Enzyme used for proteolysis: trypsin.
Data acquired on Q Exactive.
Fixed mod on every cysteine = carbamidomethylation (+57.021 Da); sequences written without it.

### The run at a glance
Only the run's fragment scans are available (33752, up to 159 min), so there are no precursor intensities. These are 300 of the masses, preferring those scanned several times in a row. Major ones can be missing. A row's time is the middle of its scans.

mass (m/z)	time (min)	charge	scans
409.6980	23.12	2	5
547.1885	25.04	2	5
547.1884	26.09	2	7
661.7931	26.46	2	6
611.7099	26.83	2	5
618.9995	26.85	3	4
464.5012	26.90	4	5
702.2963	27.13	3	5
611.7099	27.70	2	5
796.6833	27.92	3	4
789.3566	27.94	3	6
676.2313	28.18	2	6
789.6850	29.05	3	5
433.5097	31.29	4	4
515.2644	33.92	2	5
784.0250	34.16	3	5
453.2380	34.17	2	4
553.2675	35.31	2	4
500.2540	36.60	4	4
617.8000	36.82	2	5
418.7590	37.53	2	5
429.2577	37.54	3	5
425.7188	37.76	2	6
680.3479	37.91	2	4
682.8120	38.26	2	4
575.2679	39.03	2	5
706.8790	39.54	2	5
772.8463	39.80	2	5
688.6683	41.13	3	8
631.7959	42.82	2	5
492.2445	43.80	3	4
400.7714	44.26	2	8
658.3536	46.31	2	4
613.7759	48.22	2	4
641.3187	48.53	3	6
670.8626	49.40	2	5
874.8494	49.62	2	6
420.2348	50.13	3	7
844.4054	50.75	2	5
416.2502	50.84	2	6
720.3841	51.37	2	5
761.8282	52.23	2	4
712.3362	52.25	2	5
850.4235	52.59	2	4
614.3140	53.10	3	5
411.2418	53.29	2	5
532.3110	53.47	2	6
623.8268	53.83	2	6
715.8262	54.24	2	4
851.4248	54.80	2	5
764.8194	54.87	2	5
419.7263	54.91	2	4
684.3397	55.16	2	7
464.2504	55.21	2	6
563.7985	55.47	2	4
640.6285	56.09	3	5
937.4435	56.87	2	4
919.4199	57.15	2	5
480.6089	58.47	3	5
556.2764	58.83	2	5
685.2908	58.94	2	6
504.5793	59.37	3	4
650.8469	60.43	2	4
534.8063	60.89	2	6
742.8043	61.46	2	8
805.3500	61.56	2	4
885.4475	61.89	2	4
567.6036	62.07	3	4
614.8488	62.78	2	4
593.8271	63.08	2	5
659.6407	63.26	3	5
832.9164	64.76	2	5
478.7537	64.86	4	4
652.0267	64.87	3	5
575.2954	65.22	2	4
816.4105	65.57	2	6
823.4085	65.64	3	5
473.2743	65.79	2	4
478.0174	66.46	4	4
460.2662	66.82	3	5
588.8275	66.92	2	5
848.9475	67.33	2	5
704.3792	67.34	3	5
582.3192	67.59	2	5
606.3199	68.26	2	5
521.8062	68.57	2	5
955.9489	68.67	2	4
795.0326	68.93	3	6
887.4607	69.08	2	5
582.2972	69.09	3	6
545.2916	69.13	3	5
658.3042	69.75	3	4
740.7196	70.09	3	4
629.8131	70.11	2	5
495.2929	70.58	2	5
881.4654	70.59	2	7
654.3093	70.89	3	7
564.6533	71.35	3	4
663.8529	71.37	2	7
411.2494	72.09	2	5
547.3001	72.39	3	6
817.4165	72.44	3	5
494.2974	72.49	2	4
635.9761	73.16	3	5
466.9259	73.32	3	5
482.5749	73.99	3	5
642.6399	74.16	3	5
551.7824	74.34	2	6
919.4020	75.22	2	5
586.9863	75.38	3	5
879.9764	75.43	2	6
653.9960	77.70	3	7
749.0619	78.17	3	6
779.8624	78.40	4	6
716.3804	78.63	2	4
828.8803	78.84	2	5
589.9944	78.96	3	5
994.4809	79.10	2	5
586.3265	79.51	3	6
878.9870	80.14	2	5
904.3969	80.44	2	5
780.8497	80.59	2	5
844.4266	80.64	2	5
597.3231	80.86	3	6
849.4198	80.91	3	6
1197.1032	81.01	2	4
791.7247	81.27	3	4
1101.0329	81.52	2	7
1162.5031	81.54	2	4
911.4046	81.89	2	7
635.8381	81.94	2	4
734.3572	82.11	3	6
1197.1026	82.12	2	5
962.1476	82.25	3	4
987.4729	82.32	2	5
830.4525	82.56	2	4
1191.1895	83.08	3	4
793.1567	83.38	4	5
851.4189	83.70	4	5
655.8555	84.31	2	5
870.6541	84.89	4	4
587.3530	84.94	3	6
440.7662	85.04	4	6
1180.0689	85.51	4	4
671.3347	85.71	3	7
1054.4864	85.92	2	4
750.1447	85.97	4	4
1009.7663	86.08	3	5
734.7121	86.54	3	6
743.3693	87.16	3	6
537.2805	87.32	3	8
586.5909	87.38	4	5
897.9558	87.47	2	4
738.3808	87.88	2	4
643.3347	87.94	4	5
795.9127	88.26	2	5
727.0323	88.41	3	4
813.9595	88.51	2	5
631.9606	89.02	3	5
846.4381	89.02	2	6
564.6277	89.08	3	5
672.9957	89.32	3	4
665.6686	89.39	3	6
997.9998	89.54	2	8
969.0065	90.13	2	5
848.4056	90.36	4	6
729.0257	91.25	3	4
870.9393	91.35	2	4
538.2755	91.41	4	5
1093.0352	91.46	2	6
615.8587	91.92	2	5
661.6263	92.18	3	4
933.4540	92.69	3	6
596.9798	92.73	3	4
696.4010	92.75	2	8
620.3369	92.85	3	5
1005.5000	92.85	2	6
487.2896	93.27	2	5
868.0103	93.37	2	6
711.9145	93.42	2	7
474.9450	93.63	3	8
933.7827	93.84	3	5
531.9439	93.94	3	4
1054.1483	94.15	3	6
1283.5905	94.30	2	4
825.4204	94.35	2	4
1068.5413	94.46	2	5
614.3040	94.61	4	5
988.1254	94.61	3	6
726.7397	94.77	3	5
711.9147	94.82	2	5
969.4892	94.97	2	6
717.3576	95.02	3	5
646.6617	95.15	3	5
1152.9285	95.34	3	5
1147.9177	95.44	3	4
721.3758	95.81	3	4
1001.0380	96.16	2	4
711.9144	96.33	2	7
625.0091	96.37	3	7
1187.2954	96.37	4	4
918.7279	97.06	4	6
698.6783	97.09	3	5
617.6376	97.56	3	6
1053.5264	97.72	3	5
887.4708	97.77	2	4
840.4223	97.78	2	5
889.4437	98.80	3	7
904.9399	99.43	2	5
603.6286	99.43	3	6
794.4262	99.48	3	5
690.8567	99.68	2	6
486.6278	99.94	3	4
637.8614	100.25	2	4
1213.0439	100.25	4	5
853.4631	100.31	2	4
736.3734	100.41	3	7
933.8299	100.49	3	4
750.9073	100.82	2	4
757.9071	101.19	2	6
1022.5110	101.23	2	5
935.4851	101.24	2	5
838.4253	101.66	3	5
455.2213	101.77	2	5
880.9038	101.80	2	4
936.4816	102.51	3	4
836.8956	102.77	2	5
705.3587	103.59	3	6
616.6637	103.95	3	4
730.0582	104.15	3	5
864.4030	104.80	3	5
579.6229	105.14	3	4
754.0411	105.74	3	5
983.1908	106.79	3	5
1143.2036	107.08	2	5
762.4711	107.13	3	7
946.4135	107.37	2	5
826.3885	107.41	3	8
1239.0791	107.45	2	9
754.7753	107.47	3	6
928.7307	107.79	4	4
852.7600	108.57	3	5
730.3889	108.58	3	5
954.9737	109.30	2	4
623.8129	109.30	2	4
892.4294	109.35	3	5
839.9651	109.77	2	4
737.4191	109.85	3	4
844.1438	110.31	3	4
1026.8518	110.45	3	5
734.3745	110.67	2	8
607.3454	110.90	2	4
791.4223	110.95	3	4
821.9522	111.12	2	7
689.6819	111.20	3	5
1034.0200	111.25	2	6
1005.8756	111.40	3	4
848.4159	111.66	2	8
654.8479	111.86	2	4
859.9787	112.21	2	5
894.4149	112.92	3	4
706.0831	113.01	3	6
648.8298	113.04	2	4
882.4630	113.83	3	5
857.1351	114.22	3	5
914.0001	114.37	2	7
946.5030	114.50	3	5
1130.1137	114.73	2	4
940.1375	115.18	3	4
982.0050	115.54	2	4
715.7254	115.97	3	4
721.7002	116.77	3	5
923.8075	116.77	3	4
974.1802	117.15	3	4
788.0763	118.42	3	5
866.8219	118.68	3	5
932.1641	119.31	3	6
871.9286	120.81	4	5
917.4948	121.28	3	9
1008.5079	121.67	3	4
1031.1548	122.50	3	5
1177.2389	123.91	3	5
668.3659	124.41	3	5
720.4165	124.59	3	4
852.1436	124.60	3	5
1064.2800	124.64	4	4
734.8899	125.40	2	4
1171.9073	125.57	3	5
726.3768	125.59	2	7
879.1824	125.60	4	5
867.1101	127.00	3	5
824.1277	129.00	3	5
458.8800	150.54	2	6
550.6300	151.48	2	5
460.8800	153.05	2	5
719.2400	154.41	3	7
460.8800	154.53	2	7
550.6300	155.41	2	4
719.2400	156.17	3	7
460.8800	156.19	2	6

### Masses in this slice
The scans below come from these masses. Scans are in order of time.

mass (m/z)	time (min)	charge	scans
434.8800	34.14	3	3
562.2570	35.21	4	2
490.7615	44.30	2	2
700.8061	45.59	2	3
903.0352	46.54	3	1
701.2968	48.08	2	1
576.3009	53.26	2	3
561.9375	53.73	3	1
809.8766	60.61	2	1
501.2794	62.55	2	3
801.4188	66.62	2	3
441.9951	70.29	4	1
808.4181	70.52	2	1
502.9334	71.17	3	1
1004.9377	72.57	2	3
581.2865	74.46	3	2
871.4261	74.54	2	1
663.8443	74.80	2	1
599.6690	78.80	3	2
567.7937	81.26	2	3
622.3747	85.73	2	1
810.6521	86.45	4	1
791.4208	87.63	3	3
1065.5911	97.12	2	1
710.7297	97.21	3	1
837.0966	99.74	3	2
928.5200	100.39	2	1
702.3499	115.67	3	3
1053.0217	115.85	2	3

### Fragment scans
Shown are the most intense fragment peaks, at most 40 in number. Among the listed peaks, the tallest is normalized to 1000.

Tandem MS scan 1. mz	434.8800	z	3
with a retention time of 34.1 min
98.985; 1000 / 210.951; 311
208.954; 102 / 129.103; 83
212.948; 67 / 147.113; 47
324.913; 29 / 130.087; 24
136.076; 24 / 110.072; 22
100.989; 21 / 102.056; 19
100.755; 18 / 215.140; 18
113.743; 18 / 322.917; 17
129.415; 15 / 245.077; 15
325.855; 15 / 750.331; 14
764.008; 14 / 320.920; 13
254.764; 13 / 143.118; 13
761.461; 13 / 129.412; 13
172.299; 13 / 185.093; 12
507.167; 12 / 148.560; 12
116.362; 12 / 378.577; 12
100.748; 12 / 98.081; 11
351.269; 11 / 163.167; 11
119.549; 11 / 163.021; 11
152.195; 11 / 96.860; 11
Best candidate: unidentified

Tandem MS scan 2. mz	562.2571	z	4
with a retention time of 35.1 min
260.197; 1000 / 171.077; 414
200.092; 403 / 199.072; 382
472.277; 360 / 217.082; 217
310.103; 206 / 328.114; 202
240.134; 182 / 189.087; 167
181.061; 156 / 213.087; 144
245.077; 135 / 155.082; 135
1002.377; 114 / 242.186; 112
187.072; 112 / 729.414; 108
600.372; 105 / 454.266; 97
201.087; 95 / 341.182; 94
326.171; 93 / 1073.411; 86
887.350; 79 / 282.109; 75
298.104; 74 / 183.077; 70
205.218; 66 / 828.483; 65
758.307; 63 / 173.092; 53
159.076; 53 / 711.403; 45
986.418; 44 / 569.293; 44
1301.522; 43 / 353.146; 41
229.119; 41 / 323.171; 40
Best candidate: ESEADEENRNEDVEKPDLK (90%)
Marked peaks:
260.197: y2
199.072: b2-18
472.277: y4
217.082: b2
328.114: b3-18
189.087: a2
213.087: int(PD)
245.077: int(DE)
242.186: y2-18
187.072: int(AD)
729.414: y6
600.372: y5
454.266: y4-18
201.087: int(EA)
341.182: int(KPD)
326.171: int(PDL)
183.077: int(EA-18)
828.483: y7
173.092: int(EA-28)
159.076: int(AD-28)
711.403: y6-18
229.119: int(VE)

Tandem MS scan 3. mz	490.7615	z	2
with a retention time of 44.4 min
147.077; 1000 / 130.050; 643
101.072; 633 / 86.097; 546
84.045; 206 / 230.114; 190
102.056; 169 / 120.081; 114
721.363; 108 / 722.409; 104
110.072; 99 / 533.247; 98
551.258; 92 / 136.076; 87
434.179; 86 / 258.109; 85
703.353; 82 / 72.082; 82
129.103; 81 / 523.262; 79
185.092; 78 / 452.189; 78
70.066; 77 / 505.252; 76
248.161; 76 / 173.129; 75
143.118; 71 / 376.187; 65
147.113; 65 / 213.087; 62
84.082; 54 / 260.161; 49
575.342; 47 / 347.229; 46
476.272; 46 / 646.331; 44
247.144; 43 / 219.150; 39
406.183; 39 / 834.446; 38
Best candidate: EGQHVIGLQ (98%)
Marked peaks:
147.077: y1
130.050: y1-17
101.072: imm. Q
86.097: imm. L/I
84.045: imm. E-18
102.056: a1
721.363: b7
110.072: imm. H
533.247: b5-18
551.258: b5
434.179: b4-18
703.353: b7-18
72.082: imm. V
523.262: a5
452.189: b4
260.161: y2
646.331: b6-18
834.446: b8

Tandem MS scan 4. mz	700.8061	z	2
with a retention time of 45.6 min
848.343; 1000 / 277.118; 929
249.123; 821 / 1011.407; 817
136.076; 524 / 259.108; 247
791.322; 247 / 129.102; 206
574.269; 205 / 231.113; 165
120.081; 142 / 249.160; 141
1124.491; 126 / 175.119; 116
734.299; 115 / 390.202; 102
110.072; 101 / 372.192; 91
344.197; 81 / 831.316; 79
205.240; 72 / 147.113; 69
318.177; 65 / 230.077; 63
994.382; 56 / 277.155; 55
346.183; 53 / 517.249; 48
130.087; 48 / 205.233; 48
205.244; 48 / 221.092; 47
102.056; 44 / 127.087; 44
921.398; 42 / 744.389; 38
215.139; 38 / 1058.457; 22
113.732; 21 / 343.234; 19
Best candidate: EFIYGGCGGNGNR (99%)
Marked peaks:
848.343: y9
277.118: b2
249.123: a2
1011.407: y10
136.076: imm. Y
259.108: b2-18
791.322: y8
574.269: y6
120.081: imm. F
249.160: int(IY-28)
1124.491: y11
175.119: y1
734.299: y7
390.202: b3
372.192: b3-18
831.316: y9-17
994.382: y10-17
277.155: int(IY)
346.183: y3
517.249: y5
221.092: int(YG)
102.056: a1

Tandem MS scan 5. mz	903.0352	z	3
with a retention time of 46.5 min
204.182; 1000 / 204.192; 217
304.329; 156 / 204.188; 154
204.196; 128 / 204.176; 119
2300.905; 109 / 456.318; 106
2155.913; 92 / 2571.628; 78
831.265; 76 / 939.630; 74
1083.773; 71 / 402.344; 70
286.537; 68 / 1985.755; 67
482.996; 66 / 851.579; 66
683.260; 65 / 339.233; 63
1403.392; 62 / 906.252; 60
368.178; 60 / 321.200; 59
Best candidate: no peptide assigned

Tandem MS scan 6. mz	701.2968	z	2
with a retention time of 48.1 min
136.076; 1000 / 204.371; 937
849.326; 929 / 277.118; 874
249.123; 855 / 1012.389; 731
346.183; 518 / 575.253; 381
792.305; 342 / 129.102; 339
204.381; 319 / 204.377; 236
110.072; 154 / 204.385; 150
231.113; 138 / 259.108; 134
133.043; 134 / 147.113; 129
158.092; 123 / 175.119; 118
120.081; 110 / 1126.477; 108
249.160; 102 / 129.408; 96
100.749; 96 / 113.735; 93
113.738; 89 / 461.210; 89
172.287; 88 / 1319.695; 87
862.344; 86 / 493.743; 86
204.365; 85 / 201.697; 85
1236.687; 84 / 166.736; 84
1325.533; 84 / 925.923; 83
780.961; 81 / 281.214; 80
Relative to scan 4, the neutral mass is about 0.98 Da heavier. Recurring here: that scan's b2, y1 and y3. Shifted by that mass: that scan's y6 to 575.253, y8 to 792.305, y9 to 849.326, y10 to 1012.389.
Best candidate: EFIYGGCGGN[+0.9840]GNR (98%)
Marked peaks:
136.076: imm. Y
849.326: y9
277.118: b2
249.123: a2
1012.389: y10
346.183: y3
575.253: y6
792.305: y8
259.108: b2-18
133.043: imm. C(cam)
158.092: y1-17
175.119: y1
120.081: imm. F
461.210: y4

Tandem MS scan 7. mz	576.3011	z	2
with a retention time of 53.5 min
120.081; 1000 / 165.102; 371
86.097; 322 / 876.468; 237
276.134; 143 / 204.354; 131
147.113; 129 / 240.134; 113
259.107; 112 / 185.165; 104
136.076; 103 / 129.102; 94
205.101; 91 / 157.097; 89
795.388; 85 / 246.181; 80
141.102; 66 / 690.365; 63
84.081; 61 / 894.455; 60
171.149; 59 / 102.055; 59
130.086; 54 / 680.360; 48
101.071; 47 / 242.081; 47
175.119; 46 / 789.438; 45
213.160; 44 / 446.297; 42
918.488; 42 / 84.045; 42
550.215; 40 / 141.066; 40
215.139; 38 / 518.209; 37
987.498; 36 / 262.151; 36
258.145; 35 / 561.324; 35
Best candidate: FQSVEDSIVK (99%)
Marked peaks:
120.081: imm. F
86.097: imm. L/I
876.468: y8
276.134: b2
147.113: y1
259.107: b2-17
185.165: int(IV-28)
129.102: y1-18
246.181: y2
690.365: y6
84.081: imm. K-17
102.055: imm. E
130.086: y1-17
101.071: imm. Q
789.438: y7
213.160: int(IV)
446.297: y4
84.045: imm. E-18
987.498: y9-17
561.324: y5

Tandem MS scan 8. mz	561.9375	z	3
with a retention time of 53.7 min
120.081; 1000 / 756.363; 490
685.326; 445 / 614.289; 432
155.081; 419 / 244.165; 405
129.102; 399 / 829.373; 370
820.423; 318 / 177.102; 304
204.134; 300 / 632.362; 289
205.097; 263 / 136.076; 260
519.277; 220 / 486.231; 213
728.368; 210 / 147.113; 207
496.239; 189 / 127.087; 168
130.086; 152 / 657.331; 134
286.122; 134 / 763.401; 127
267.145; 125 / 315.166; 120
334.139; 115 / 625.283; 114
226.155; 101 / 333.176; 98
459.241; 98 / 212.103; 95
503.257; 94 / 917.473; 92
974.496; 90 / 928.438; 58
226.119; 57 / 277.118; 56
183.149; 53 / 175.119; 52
Best candidate: DRVDQAAVGFEYEGK (99%)
Marked peaks:
120.081: imm. F
756.363: b7
685.326: b6
614.289: b5
129.102: y1-18
829.373: y7
177.102: b3-18^2
204.134: y2
205.097: int(GF)
136.076: imm. Y
486.231: b4
728.368: a7
147.113: y1
496.239: y4
130.086: y1-17
657.331: a6
315.166: y3-18
334.139: int(GFE)
625.283: y5
333.176: y3
928.438: y8
277.118: int(FE)

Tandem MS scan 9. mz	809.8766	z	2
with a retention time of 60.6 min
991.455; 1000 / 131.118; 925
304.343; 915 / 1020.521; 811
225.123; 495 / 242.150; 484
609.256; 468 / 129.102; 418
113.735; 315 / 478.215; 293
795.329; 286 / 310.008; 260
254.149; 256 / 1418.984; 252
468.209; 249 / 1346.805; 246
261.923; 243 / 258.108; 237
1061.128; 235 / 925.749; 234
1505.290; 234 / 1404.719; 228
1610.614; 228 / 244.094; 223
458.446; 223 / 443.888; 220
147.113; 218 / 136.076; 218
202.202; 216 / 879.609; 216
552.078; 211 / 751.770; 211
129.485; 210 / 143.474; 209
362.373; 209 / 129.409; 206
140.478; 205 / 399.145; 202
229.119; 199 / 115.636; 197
Best candidate: IQQEEPVWMSEDK (99%)
Marked peaks:
991.455: y8
225.123: b2-17
242.150: b2
609.256: y5
129.102: y1-18
478.215: y4
795.329: y6
147.113: y1

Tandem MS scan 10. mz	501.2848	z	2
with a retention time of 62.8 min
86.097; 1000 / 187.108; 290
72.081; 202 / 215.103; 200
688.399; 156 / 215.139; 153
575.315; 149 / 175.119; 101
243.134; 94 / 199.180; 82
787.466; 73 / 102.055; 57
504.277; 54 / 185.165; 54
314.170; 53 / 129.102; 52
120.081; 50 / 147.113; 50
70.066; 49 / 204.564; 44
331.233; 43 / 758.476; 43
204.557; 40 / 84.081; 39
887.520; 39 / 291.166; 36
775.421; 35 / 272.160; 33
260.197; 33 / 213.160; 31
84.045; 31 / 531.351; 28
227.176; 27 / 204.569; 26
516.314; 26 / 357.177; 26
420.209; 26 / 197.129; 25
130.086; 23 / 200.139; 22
Best candidate: DVVLASLER (99%)
Marked peaks:
86.097: imm. L/I
187.108: a2
72.081: imm. V
215.103: b2
688.399: y6
215.139: int(LE-28)
575.315: y5
175.119: y1
243.134: int(LE)
787.466: y7
102.055: imm. E
504.277: y4
185.165: int(VL-28)
314.170: b3
272.160: int(LAS)
213.160: int(VL)
84.045: imm. E-18

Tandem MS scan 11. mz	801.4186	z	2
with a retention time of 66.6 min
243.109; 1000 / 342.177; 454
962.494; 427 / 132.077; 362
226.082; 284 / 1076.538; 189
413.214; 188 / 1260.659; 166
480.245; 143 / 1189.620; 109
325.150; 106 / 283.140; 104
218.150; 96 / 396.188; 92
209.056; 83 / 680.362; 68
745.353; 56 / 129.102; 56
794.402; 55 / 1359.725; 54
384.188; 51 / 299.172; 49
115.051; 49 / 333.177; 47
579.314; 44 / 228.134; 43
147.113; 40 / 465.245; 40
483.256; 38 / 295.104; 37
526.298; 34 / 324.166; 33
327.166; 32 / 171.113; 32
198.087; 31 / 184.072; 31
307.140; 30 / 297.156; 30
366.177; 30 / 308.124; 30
Best candidate: NQVALNPANTVFDAK (99%)
Marked peaks:
243.109: b2
342.177: b3
962.494: y9
226.082: b2-17
1076.538: y10
413.214: b4
1260.659: y12
480.245: y4
1189.620: y11
325.150: b3-17
283.140: int(NPA)
218.150: y2
396.188: b4-17
680.362: y6
129.102: y1-18
794.402: y7
1359.725: y13
384.188: int(PANT)
299.172: int(QVA)
333.177: y3
579.314: y5
228.134: int(QV)
147.113: y1
483.256: int(PANTV)
526.298: b5
324.166: b3-18
171.113: int(VA)

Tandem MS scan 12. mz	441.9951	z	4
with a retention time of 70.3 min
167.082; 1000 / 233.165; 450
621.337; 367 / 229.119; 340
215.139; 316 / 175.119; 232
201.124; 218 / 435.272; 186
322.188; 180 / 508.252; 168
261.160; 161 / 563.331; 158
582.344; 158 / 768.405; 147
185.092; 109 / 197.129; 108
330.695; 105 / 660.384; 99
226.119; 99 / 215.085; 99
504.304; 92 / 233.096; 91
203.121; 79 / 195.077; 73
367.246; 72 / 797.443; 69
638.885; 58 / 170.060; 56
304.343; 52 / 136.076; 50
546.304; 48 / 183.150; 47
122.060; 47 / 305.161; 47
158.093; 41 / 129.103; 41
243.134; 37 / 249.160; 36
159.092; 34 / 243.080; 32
Best candidate: EMVELPLRHPQLFR (99%)
Marked peaks:
175.119: y1
435.272: y3
322.188: y2
563.331: y4
582.344: y9^2
330.695: y5^2
660.384: y5
504.304: int(PLRH)
233.096: a2
367.246: int(PLR)
797.443: y6
638.885: y10^2
546.304: y4-17
305.161: y2-17
158.093: y1-17
243.080: b2-18

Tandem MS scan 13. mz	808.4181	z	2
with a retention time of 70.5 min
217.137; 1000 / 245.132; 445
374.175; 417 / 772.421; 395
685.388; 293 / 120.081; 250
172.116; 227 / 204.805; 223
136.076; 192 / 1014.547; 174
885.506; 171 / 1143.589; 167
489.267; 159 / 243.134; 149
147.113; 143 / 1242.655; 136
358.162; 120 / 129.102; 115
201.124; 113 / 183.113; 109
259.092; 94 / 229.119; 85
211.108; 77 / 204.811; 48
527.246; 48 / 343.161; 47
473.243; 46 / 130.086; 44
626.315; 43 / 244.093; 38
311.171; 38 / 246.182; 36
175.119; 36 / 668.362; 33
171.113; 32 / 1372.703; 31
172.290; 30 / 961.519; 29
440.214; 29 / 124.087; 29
Best candidate: MIEVEEISPVNEVK (99%)
Marked peaks:
217.137: a2
245.132: b2
374.175: b3
772.421: y7
685.388: y6
1014.547: y9
885.506: y8
1143.589: y10
489.267: y4
243.134: int(IE)
147.113: y1
1242.655: y11
358.162: int(EVE)
129.102: y1-18
201.124: int(IS)
183.113: int(IS-18)
259.092: int(EE)
229.119: int(EV)
211.108: int(EV-18)
343.161: int(VNE)
473.243: b4
130.086: y1-17
244.093: int(NE)
311.171: int(PVN)
246.182: y2
668.362: y6-17
440.214: int(PVNE)

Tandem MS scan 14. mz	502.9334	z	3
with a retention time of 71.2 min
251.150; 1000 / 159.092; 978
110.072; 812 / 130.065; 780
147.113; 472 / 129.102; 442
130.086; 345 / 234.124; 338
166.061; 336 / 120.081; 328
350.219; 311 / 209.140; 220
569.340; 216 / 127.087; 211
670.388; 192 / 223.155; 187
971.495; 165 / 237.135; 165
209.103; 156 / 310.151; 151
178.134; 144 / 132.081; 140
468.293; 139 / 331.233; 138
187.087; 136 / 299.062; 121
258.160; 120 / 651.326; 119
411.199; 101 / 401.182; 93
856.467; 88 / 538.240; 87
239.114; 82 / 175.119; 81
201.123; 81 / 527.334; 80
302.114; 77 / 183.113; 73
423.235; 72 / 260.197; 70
Best candidate: LHVWDWTTHALK (99%)
Marked peaks:
251.150: b2
159.092: imm. W
110.072: imm. H
147.113: y1
129.102: y1-18
130.086: y1-17
350.219: b3
209.140: int(HV-28)
569.340: y5
670.388: y6
223.155: a2
971.495: y8
237.135: int(HV)
209.103: int(HA)
310.151: int(THA)
468.293: y4
331.233: y3
651.326: b5
411.199: int(TTHA)
401.182: int(VWD)
856.467: y7
538.240: int(HVWD)
239.114: int(TH)
302.114: int(WD)
423.235: int(THAL)
260.197: y2

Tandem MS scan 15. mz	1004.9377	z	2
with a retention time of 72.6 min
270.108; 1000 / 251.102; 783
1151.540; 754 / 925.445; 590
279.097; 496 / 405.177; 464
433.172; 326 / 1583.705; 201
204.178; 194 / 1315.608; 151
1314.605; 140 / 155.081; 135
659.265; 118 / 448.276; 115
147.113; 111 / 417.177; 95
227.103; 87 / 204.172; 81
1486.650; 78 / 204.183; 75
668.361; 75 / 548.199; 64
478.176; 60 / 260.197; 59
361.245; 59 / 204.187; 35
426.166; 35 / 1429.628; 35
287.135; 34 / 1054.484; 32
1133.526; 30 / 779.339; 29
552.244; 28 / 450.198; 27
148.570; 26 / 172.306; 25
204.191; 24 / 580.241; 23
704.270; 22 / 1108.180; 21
Best candidate: DYFPGDYPEPCGYSTLK (99%)
Marked peaks:
270.108: int(PGD)
251.102: a2
1151.540: y10
925.445: y8
279.097: b2
433.172: int(PGDY)
1583.705: y14
1315.608: y11 13C
1314.605: y11
155.081: int(PG)
659.265: int(PGDYPE)
448.276: y4
147.113: y1
417.177: int(FPGD)
227.103: int(PE)
1486.650: y13
668.361: y6
478.176: int(PCGY)
260.197: y2
361.245: y3
426.166: b3
1429.628: y12
1054.484: y9
1133.526: y10-18
552.244: a5
580.241: b5
704.270: int(PEPCGY)

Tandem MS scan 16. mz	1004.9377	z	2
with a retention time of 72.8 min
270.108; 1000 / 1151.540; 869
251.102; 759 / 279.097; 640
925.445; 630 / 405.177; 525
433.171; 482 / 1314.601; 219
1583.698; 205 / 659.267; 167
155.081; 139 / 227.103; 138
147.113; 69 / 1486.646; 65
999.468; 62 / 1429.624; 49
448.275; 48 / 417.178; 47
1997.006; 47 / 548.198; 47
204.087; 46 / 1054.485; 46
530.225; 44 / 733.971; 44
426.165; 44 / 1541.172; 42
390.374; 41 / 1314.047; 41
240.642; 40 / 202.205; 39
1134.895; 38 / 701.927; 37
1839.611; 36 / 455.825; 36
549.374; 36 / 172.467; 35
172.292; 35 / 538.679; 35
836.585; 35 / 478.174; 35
Same precursor as scan 15 and at about the same time. Recurring here: scan 15's y4, y8, y9, y10, y11, y12, y13 and y14.
Best candidate: DYFPGDYPEPCGYSTLK (99%)
Marked peaks:
270.108: int(PGD)
1151.540: y10
251.102: a2
279.097: b2
925.445: y8
433.171: int(PGDY)
1314.601: y11
1583.698: y14
659.267: int(PGDYPE)
155.081: int(PG)
227.103: int(PE)
147.113: y1
1486.646: y13
1429.624: y12
448.275: y4
417.178: int(FPGD)
1054.485: y9
530.225: int(PGDYP)
426.165: b3
478.174: int(PCGY)

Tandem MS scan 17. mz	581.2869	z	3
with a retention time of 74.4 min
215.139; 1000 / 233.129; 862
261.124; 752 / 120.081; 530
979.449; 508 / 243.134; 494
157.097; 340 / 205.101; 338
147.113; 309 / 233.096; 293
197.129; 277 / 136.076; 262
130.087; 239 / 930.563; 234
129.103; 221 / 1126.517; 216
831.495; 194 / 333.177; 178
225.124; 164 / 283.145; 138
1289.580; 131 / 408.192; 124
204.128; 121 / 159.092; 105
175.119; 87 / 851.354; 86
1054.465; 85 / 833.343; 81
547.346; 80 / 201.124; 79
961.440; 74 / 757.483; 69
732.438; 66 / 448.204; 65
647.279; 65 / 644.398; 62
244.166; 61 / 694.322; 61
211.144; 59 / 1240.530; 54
Best candidate: ELLPYFPYRDDGEK (99%)
Marked peaks:
215.139: a2
233.129: int(PY-28)
261.124: int(PY)
120.081: imm. F
979.449: y8
243.134: b2
147.113: y1
136.076: imm. Y
130.087: y1-17
129.103: y1-18
1126.517: y9
333.177: y3
225.124: b2-18
1289.580: y10
408.192: int(PYF)
961.440: y8-18
448.204: y4
647.279: int(PYRDD)
211.144: int(LP)

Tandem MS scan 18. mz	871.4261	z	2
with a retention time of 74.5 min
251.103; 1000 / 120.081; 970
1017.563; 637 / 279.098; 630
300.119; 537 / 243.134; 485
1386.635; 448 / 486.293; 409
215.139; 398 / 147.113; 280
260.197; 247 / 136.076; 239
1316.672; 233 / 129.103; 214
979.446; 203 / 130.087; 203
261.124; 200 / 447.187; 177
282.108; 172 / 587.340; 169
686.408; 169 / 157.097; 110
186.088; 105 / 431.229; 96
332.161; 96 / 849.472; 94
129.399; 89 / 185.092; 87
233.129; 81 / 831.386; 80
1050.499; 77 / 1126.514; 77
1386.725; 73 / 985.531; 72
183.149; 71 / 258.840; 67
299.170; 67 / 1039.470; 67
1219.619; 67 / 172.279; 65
The same neutral mass as scan 17, in a different charge state and at about the same time. The peaks in common include scan 17's b2, y1, y8 and y9.
Best candidate: ELLPYFPYRDDGEK (90%)
Marked peaks:
120.081: imm. F
243.134: b2
1386.635: y11
215.139: a2
147.113: y1
136.076: imm. Y
129.103: y1-18
979.446: y8
130.087: y1-17
1126.514: y9
Another precursor seems to contribute: NYFPSDPAYVTPEIK, 2+, precursor 870.93. Ions: y2 260.197, y4 486.293, y5 587.340, y6 686.408, y7 849.472, y9 1017.563, y11 1219.619, y12 1316.672

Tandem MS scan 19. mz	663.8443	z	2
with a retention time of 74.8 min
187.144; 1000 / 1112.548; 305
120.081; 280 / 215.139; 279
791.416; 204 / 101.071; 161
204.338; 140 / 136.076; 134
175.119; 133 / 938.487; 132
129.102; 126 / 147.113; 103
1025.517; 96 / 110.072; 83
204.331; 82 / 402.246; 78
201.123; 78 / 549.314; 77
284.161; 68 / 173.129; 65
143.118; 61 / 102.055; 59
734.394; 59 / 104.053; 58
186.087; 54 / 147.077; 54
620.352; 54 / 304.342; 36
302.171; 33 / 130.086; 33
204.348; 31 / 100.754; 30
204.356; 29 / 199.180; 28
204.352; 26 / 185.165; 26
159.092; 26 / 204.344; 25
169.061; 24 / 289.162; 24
Best candidate: TLSSFGNAFLNR (99%)
Marked peaks:
187.144: a2
1112.548: y10
120.081: imm. F
215.139: b2
791.416: y7
175.119: y1
938.487: y8
1025.517: y9
402.246: y3
201.123: int(LS)
549.314: y4
284.161: b3-18
173.129: int(LS-28)
734.394: y6
186.087: int(NA)
620.352: y5
302.171: b3
289.162: y2

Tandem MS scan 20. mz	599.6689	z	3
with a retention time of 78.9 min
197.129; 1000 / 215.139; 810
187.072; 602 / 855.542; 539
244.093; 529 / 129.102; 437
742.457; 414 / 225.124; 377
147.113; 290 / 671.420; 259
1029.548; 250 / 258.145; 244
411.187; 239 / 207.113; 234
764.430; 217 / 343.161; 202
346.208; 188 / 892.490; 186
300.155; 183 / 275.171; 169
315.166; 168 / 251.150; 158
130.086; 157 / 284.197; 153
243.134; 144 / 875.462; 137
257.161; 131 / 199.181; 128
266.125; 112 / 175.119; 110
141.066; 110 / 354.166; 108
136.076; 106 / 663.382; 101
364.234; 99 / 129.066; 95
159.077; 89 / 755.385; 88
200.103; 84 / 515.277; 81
Best candidate: ELEGLLIHQTGFLAQK (99%)
Marked peaks:
215.139: a2
129.102: y1-18
225.124: b2-18
147.113: y1
1029.548: y9
258.145: y2-17
411.187: b4-18
764.430: y7
346.208: y3
892.490: y8
300.155: int(LEG)
275.171: y2
130.086: y1-17
284.197: int(GLL)
243.134: b2
875.462: y8-17
257.161: y2-18
354.166: b3-18
663.382: y6
364.234: int(LIH)
515.277: y9^2

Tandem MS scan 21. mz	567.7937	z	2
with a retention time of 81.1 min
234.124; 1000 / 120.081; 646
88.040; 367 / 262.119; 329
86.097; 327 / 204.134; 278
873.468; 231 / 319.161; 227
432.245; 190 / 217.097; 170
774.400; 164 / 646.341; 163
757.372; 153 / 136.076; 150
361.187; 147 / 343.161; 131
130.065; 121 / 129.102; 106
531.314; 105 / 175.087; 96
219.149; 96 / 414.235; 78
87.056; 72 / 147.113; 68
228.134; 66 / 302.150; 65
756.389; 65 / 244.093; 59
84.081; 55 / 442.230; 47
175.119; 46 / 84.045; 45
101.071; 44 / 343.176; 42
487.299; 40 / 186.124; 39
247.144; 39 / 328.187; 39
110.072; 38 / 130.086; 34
Best candidate: NFVQDVLDGK (99%)
Marked peaks:
234.124: a2
120.081: imm. F
88.040: imm. D
262.119: b2
86.097: imm. L/I
204.134: y2
873.468: y8
319.161: y3
432.245: y4
774.400: y7
646.341: y6
757.372: y7-17
361.187: b3
343.161: int(VQD)
129.102: y1-18
531.314: y5
219.149: int(FV-28)
414.235: y4-18
87.056: a1
147.113: y1
228.134: int(VQ)
756.389: y7-18
244.093: int(QD)
84.081: imm. K-17
442.230: int(VQDV)
84.045: imm. Q-17
101.071: imm. Q
343.176: b3-18
186.124: y2-18
247.144: int(FV)
328.187: int(DVL)
130.086: y1-17

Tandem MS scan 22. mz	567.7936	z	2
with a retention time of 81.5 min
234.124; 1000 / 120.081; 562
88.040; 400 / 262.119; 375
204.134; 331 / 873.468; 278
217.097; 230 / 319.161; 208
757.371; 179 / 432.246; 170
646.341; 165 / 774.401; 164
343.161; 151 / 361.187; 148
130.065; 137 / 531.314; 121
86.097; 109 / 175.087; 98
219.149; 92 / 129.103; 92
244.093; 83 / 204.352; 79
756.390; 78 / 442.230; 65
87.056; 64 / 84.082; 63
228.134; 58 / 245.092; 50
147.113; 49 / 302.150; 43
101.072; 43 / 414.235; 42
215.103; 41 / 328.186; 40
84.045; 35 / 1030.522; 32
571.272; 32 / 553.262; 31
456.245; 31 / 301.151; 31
Same precursor as scan 21 and at about the same time. Recurring here: that scan's y1, y2, y3, y4, y5, y6, y7 and y8.
Best candidate: NFVQDVLDGK (99%)
Marked peaks:
234.124: a2
120.081: imm. F
88.040: imm. D
262.119: b2
204.134: y2
873.468: y8
319.161: y3
757.371: y7-17
432.246: y4
646.341: y6
774.401: y7
343.161: int(VQD)
361.187: b3
531.314: y5
86.097: imm. L/I
129.103: y1-18
244.093: int(QD)
756.390: y7-18
442.230: int(VQDV)
87.056: a1
84.082: imm. K-17
228.134: int(VQ)
245.092: b2-17
147.113: y1
101.072: imm. Q
414.235: y4-18
215.103: int(DV)
328.186: int(DVL)
84.045: imm. Q-17
456.245: int(QDVL)
301.151: y3-18

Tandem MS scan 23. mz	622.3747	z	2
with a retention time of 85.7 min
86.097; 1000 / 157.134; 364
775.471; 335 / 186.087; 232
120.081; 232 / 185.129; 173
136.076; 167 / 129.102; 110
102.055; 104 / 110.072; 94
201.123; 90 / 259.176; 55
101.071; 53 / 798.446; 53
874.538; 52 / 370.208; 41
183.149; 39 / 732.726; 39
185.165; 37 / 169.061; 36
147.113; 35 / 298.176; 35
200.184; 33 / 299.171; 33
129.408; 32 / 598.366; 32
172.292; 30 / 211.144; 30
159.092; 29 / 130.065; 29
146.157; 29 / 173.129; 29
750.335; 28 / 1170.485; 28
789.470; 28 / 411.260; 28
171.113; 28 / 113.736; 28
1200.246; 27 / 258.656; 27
Best candidate: ALGQVPLSLFAK (90%)
Marked peaks:
86.097: imm. L/I
157.134: a2
775.471: y7
186.087: int(GQ)
120.081: imm. F
185.129: b2
129.102: y1-18
201.123: y2-17
101.071: imm. Q
874.538: y8
370.208: b4
183.149: int(PL-28)
147.113: y1
298.176: int(PLS)
299.171: int(LGQ)
211.144: int(PL)
411.260: int(PLSL)
171.113: int(LG)

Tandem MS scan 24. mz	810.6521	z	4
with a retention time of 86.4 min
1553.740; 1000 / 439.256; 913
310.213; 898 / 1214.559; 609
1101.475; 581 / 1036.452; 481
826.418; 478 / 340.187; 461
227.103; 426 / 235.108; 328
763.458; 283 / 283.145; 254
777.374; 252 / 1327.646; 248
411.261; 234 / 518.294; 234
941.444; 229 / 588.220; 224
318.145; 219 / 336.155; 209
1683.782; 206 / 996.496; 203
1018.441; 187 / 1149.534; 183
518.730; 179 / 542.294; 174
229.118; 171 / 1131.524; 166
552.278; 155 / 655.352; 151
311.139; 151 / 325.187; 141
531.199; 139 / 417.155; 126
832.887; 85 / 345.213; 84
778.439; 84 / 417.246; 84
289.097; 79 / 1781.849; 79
Best candidate: YATICQQNGLVPIVEPEILCDGNHTLER (99%)
Marked peaks:
1553.740: y13
439.256: int(PIVE)
310.213: int(LVP)
1214.559: y10
1101.475: y9
1036.452: b9
826.418: y7
340.187: int(PEI)
227.103: int(EP)
235.108: b2
777.374: y13^2
1327.646: y11
518.294: y4
941.444: y8
318.145: b3-18
336.155: b3
996.496: y17^2
1018.441: b9-18
1149.534: b10
229.118: int(VE)
1131.524: b10-18
655.352: y5
531.199: int(CQQN)
417.155: int(CQQ)
832.887: y14-18^2
417.246: y3
289.097: int(CQ)
1781.849: y15

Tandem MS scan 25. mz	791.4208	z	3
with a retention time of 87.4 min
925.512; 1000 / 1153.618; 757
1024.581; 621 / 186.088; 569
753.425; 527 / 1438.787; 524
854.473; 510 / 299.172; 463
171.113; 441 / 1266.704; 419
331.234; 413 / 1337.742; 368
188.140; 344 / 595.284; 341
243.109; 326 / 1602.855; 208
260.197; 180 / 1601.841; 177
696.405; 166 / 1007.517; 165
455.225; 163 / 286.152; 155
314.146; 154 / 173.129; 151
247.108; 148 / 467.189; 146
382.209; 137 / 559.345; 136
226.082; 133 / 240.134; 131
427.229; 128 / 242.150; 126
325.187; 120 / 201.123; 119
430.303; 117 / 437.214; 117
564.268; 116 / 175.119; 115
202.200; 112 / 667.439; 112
Best candidate: IGQGASGTVYTAIEVATGHEVAIK (99%)
Marked peaks:
925.512: y9
1153.618: y11
1024.581: y10
186.088: int(GQ)
753.425: y7
1438.787: y14
854.473: y8
299.172: b3
171.113: b2
1266.704: y12
331.234: y3
1337.742: y13
243.109: int(GQG)
1602.855: y15 13C
260.197: y2
1601.841: y15
696.405: y6
314.146: int(GQGA)
173.129: int(TV-28)
559.345: y5
427.229: b5
201.123: int(TV)
430.303: y4
437.214: int(HEVA)

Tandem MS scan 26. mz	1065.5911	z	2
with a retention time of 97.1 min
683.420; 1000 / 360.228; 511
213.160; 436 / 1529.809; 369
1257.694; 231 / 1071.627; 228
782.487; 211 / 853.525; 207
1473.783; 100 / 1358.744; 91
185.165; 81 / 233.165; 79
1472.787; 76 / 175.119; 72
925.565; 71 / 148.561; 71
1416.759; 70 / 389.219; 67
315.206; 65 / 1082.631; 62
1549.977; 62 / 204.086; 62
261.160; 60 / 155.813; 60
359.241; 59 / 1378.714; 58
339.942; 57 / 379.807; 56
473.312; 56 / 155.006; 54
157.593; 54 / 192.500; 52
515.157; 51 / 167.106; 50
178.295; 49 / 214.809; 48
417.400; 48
Best candidate: VLFLQGGGTGEFAAVPLNLAR (99%)
Marked peaks:
683.420: y6
360.228: b3
213.160: b2
1529.809: y16
1257.694: y12
1071.627: y10
782.487: y7
853.525: y8
1473.783: y15 13C
1358.744: y13
185.165: a2
233.165: int(LF-28)
1472.787: y15
175.119: y1
389.219: int(FLQ)
261.160: int(LF)
359.241: y3
473.312: b4

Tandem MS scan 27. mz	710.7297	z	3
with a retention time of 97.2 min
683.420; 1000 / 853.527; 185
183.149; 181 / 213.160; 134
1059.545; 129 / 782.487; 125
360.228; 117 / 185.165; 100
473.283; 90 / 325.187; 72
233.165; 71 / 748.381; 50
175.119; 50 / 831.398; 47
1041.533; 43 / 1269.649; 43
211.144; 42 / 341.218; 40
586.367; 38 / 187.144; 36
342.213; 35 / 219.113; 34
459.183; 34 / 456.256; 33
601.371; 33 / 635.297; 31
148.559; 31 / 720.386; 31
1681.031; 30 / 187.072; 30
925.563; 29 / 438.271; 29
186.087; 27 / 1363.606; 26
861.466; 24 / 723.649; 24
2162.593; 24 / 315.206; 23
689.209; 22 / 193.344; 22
Same neutral mass as scan 26, at another charge and at about the same time. The peaks in common include that scan's b2, b3, y1, y6, y7 and y8.
Best candidate: VLFLQGGGTGEFAAVPLNLAR (99%)
Marked peaks:
683.420: y6
853.527: y8
183.149: int(PL-28)
213.160: b2
1059.545: b11
782.487: y7
360.228: b3
185.165: a2
473.283: y4
325.187: int(PLN)
175.119: y1
1041.533: b11-18
211.144: int(PL)
341.218: int(LNL)
586.367: y5
342.213: y6^2
219.113: int(FA)
456.256: y4-17
601.371: b5
187.072: int(GE)
438.271: int(PLNL)
186.087: int(QG)

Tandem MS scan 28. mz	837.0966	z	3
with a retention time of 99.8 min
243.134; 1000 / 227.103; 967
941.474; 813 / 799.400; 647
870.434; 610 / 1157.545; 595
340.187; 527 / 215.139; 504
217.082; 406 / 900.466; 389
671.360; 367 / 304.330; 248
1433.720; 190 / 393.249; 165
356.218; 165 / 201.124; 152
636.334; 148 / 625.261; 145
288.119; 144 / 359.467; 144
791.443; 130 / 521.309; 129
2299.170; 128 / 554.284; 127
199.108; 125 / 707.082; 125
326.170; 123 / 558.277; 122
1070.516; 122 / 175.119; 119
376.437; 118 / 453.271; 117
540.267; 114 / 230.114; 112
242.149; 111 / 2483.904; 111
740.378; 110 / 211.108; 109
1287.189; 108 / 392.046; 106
Best candidate: IELSEVTQPELISEAAYDQFVK (99%)
Marked peaks:
243.134: b2
227.103: int(PE)
941.474: y8
799.400: y6
870.434: y7
1157.545: y10
340.187: int(PEL)
215.139: a2
217.082: int(SE)
900.466: b8
671.360: b6
393.249: y3
356.218: b3
201.124: int(LS)
636.334: y5
288.119: int(SEA)
521.309: y4
554.284: b5-18
199.108: int(PE-28)
1070.516: y9
453.271: int(PELI)
230.114: int(TQ)

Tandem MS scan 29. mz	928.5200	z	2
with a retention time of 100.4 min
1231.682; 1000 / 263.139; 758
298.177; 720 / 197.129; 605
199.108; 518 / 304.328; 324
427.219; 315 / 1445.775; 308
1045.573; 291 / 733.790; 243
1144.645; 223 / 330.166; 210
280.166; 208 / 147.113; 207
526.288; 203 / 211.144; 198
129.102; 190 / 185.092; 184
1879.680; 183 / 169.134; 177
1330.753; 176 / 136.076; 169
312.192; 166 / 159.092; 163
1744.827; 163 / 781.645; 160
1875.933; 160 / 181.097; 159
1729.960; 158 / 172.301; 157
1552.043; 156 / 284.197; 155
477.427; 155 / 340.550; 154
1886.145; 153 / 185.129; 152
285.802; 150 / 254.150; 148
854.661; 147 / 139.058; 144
Best candidate: VPTIDVSVVDLTVELEK (99%)
Marked peaks:
1231.682: y11
298.177: b3
197.129: b2
199.108: int(PT)
427.219: int(PTID)
1445.775: y13
1045.573: y9
1144.645: y10
330.166: int(TID)
280.166: b3-18
147.113: y1
526.288: b5
129.102: y1-18
169.134: a2
1330.753: y12
312.192: int(PTI)
181.097: int(PT-18)

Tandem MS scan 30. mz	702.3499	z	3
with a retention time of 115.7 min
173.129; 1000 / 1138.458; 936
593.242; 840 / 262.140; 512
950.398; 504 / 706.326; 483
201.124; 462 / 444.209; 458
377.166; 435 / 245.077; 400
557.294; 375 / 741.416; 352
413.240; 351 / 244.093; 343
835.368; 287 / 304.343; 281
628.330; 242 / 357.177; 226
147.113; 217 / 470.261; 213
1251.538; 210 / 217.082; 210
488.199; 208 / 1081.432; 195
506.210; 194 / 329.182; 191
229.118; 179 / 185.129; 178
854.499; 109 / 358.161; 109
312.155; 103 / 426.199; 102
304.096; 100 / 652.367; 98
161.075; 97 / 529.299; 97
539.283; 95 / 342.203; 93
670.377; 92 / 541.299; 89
Best candidate: SLQDIIAILGMDELSEDDK (99%)
Marked peaks:
173.129: a2
1138.458: y10
593.242: y5
262.140: y2
950.398: y8
706.326: y6
201.124: b2
444.209: b4
377.166: y3
245.077: int(DE)
557.294: b5
741.416: b7
413.240: int(DIIA)
244.093: int(QD)
835.368: y7
357.177: int(LQD)
147.113: y1
470.261: int(LQDI)
1251.538: y11
217.082: int(SE)
488.199: y4-18
1081.432: y9
506.210: y4
329.182: b3
229.118: int(DI)
185.129: int(IA)
854.499: b8
358.161: int(DEL)
312.155: b3-17
426.199: b4-18
304.096: int(GMD)
652.367: b6-18
529.299: a5
539.283: b5-18
342.203: int(DII)
670.377: b6

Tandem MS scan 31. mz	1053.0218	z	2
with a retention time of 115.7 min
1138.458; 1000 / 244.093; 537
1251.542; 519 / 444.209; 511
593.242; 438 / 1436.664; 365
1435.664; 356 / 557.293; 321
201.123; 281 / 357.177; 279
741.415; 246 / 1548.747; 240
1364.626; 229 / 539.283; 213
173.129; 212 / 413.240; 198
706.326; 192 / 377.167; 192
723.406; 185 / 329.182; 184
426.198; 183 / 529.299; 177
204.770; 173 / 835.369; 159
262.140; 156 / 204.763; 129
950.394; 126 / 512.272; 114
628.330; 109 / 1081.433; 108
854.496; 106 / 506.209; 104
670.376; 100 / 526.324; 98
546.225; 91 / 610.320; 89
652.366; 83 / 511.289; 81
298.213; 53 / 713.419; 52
The same neutral mass as scan 30, at another charge and at about the same time. The peaks in common include scan 30's y4, y5, y6, y7, y8, y9, y10 and y11.
Best candidate: SLQDIIAILGMDELSEDDK (99%)
Marked peaks:
1138.458: y10
244.093: int(QD)
1251.542: y11
444.209: b4
593.242: y5
1436.664: y13 13C
1435.664: y13
557.293: b5
201.123: b2
357.177: int(LQD)
741.415: b7
1548.747: y14
1364.626: y12
539.283: b5-18
173.129: a2
413.240: int(DIIA)
706.326: y6
377.167: y3
723.406: b7-18
329.182: b3
426.198: b4-18
529.299: a5
835.369: y7
262.140: y2
950.394: y8
1081.433: y9
854.496: b8
506.209: y4
670.376: b6
652.366: b6-18
298.213: int(IIA)
713.419: a7

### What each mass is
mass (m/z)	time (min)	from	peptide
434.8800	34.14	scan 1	unassigned
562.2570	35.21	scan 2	ESEADEENRNEDVEKPDLK
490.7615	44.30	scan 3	EGQHVIGLQ
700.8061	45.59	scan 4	EFIYGGCGGNGNR
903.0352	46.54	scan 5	unassigned
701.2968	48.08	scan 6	EFIYGGCGGN[+0.9840]GNR
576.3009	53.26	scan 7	FQSVEDSIVK
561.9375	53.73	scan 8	DRVDQAAVGFEYEGK
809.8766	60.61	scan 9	IQQEEPVWMSEDK
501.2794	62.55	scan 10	DVVLASLER
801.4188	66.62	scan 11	NQVALNPANTVFDAK
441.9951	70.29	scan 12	EMVELPLRHPQLFR
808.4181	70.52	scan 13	MIEVEEISPVNEVK
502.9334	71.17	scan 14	LHVWDWTTHALK
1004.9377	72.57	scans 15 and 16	DYFPGDYPEPCGYSTLK
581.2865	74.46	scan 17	ELLPYFPYRDDGEK
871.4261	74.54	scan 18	ELLPYFPYRDDGEK
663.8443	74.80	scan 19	TLSSFGNAFLNR
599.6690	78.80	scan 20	ELEGLLIHQTGFLAQK
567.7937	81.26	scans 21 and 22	NFVQDVLDGK
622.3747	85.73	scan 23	ALGQVPLSLFAK
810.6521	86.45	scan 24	YATICQQNGLVPIVEPEILCDGNHTLER
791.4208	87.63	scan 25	IGQGASGTVYTAIEVATGHEVAIK
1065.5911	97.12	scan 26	VLFLQGGGTGEFAAVPLNLAR
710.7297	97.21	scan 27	VLFLQGGGTGEFAAVPLNLAR
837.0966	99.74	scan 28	IELSEVTQPELISEAAYDQFVK
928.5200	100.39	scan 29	VPTIDVSVVDLTVELEK
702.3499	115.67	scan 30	SLQDIIAILGMDELSEDDK
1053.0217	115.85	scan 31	SLQDIIAILGMDELSEDDK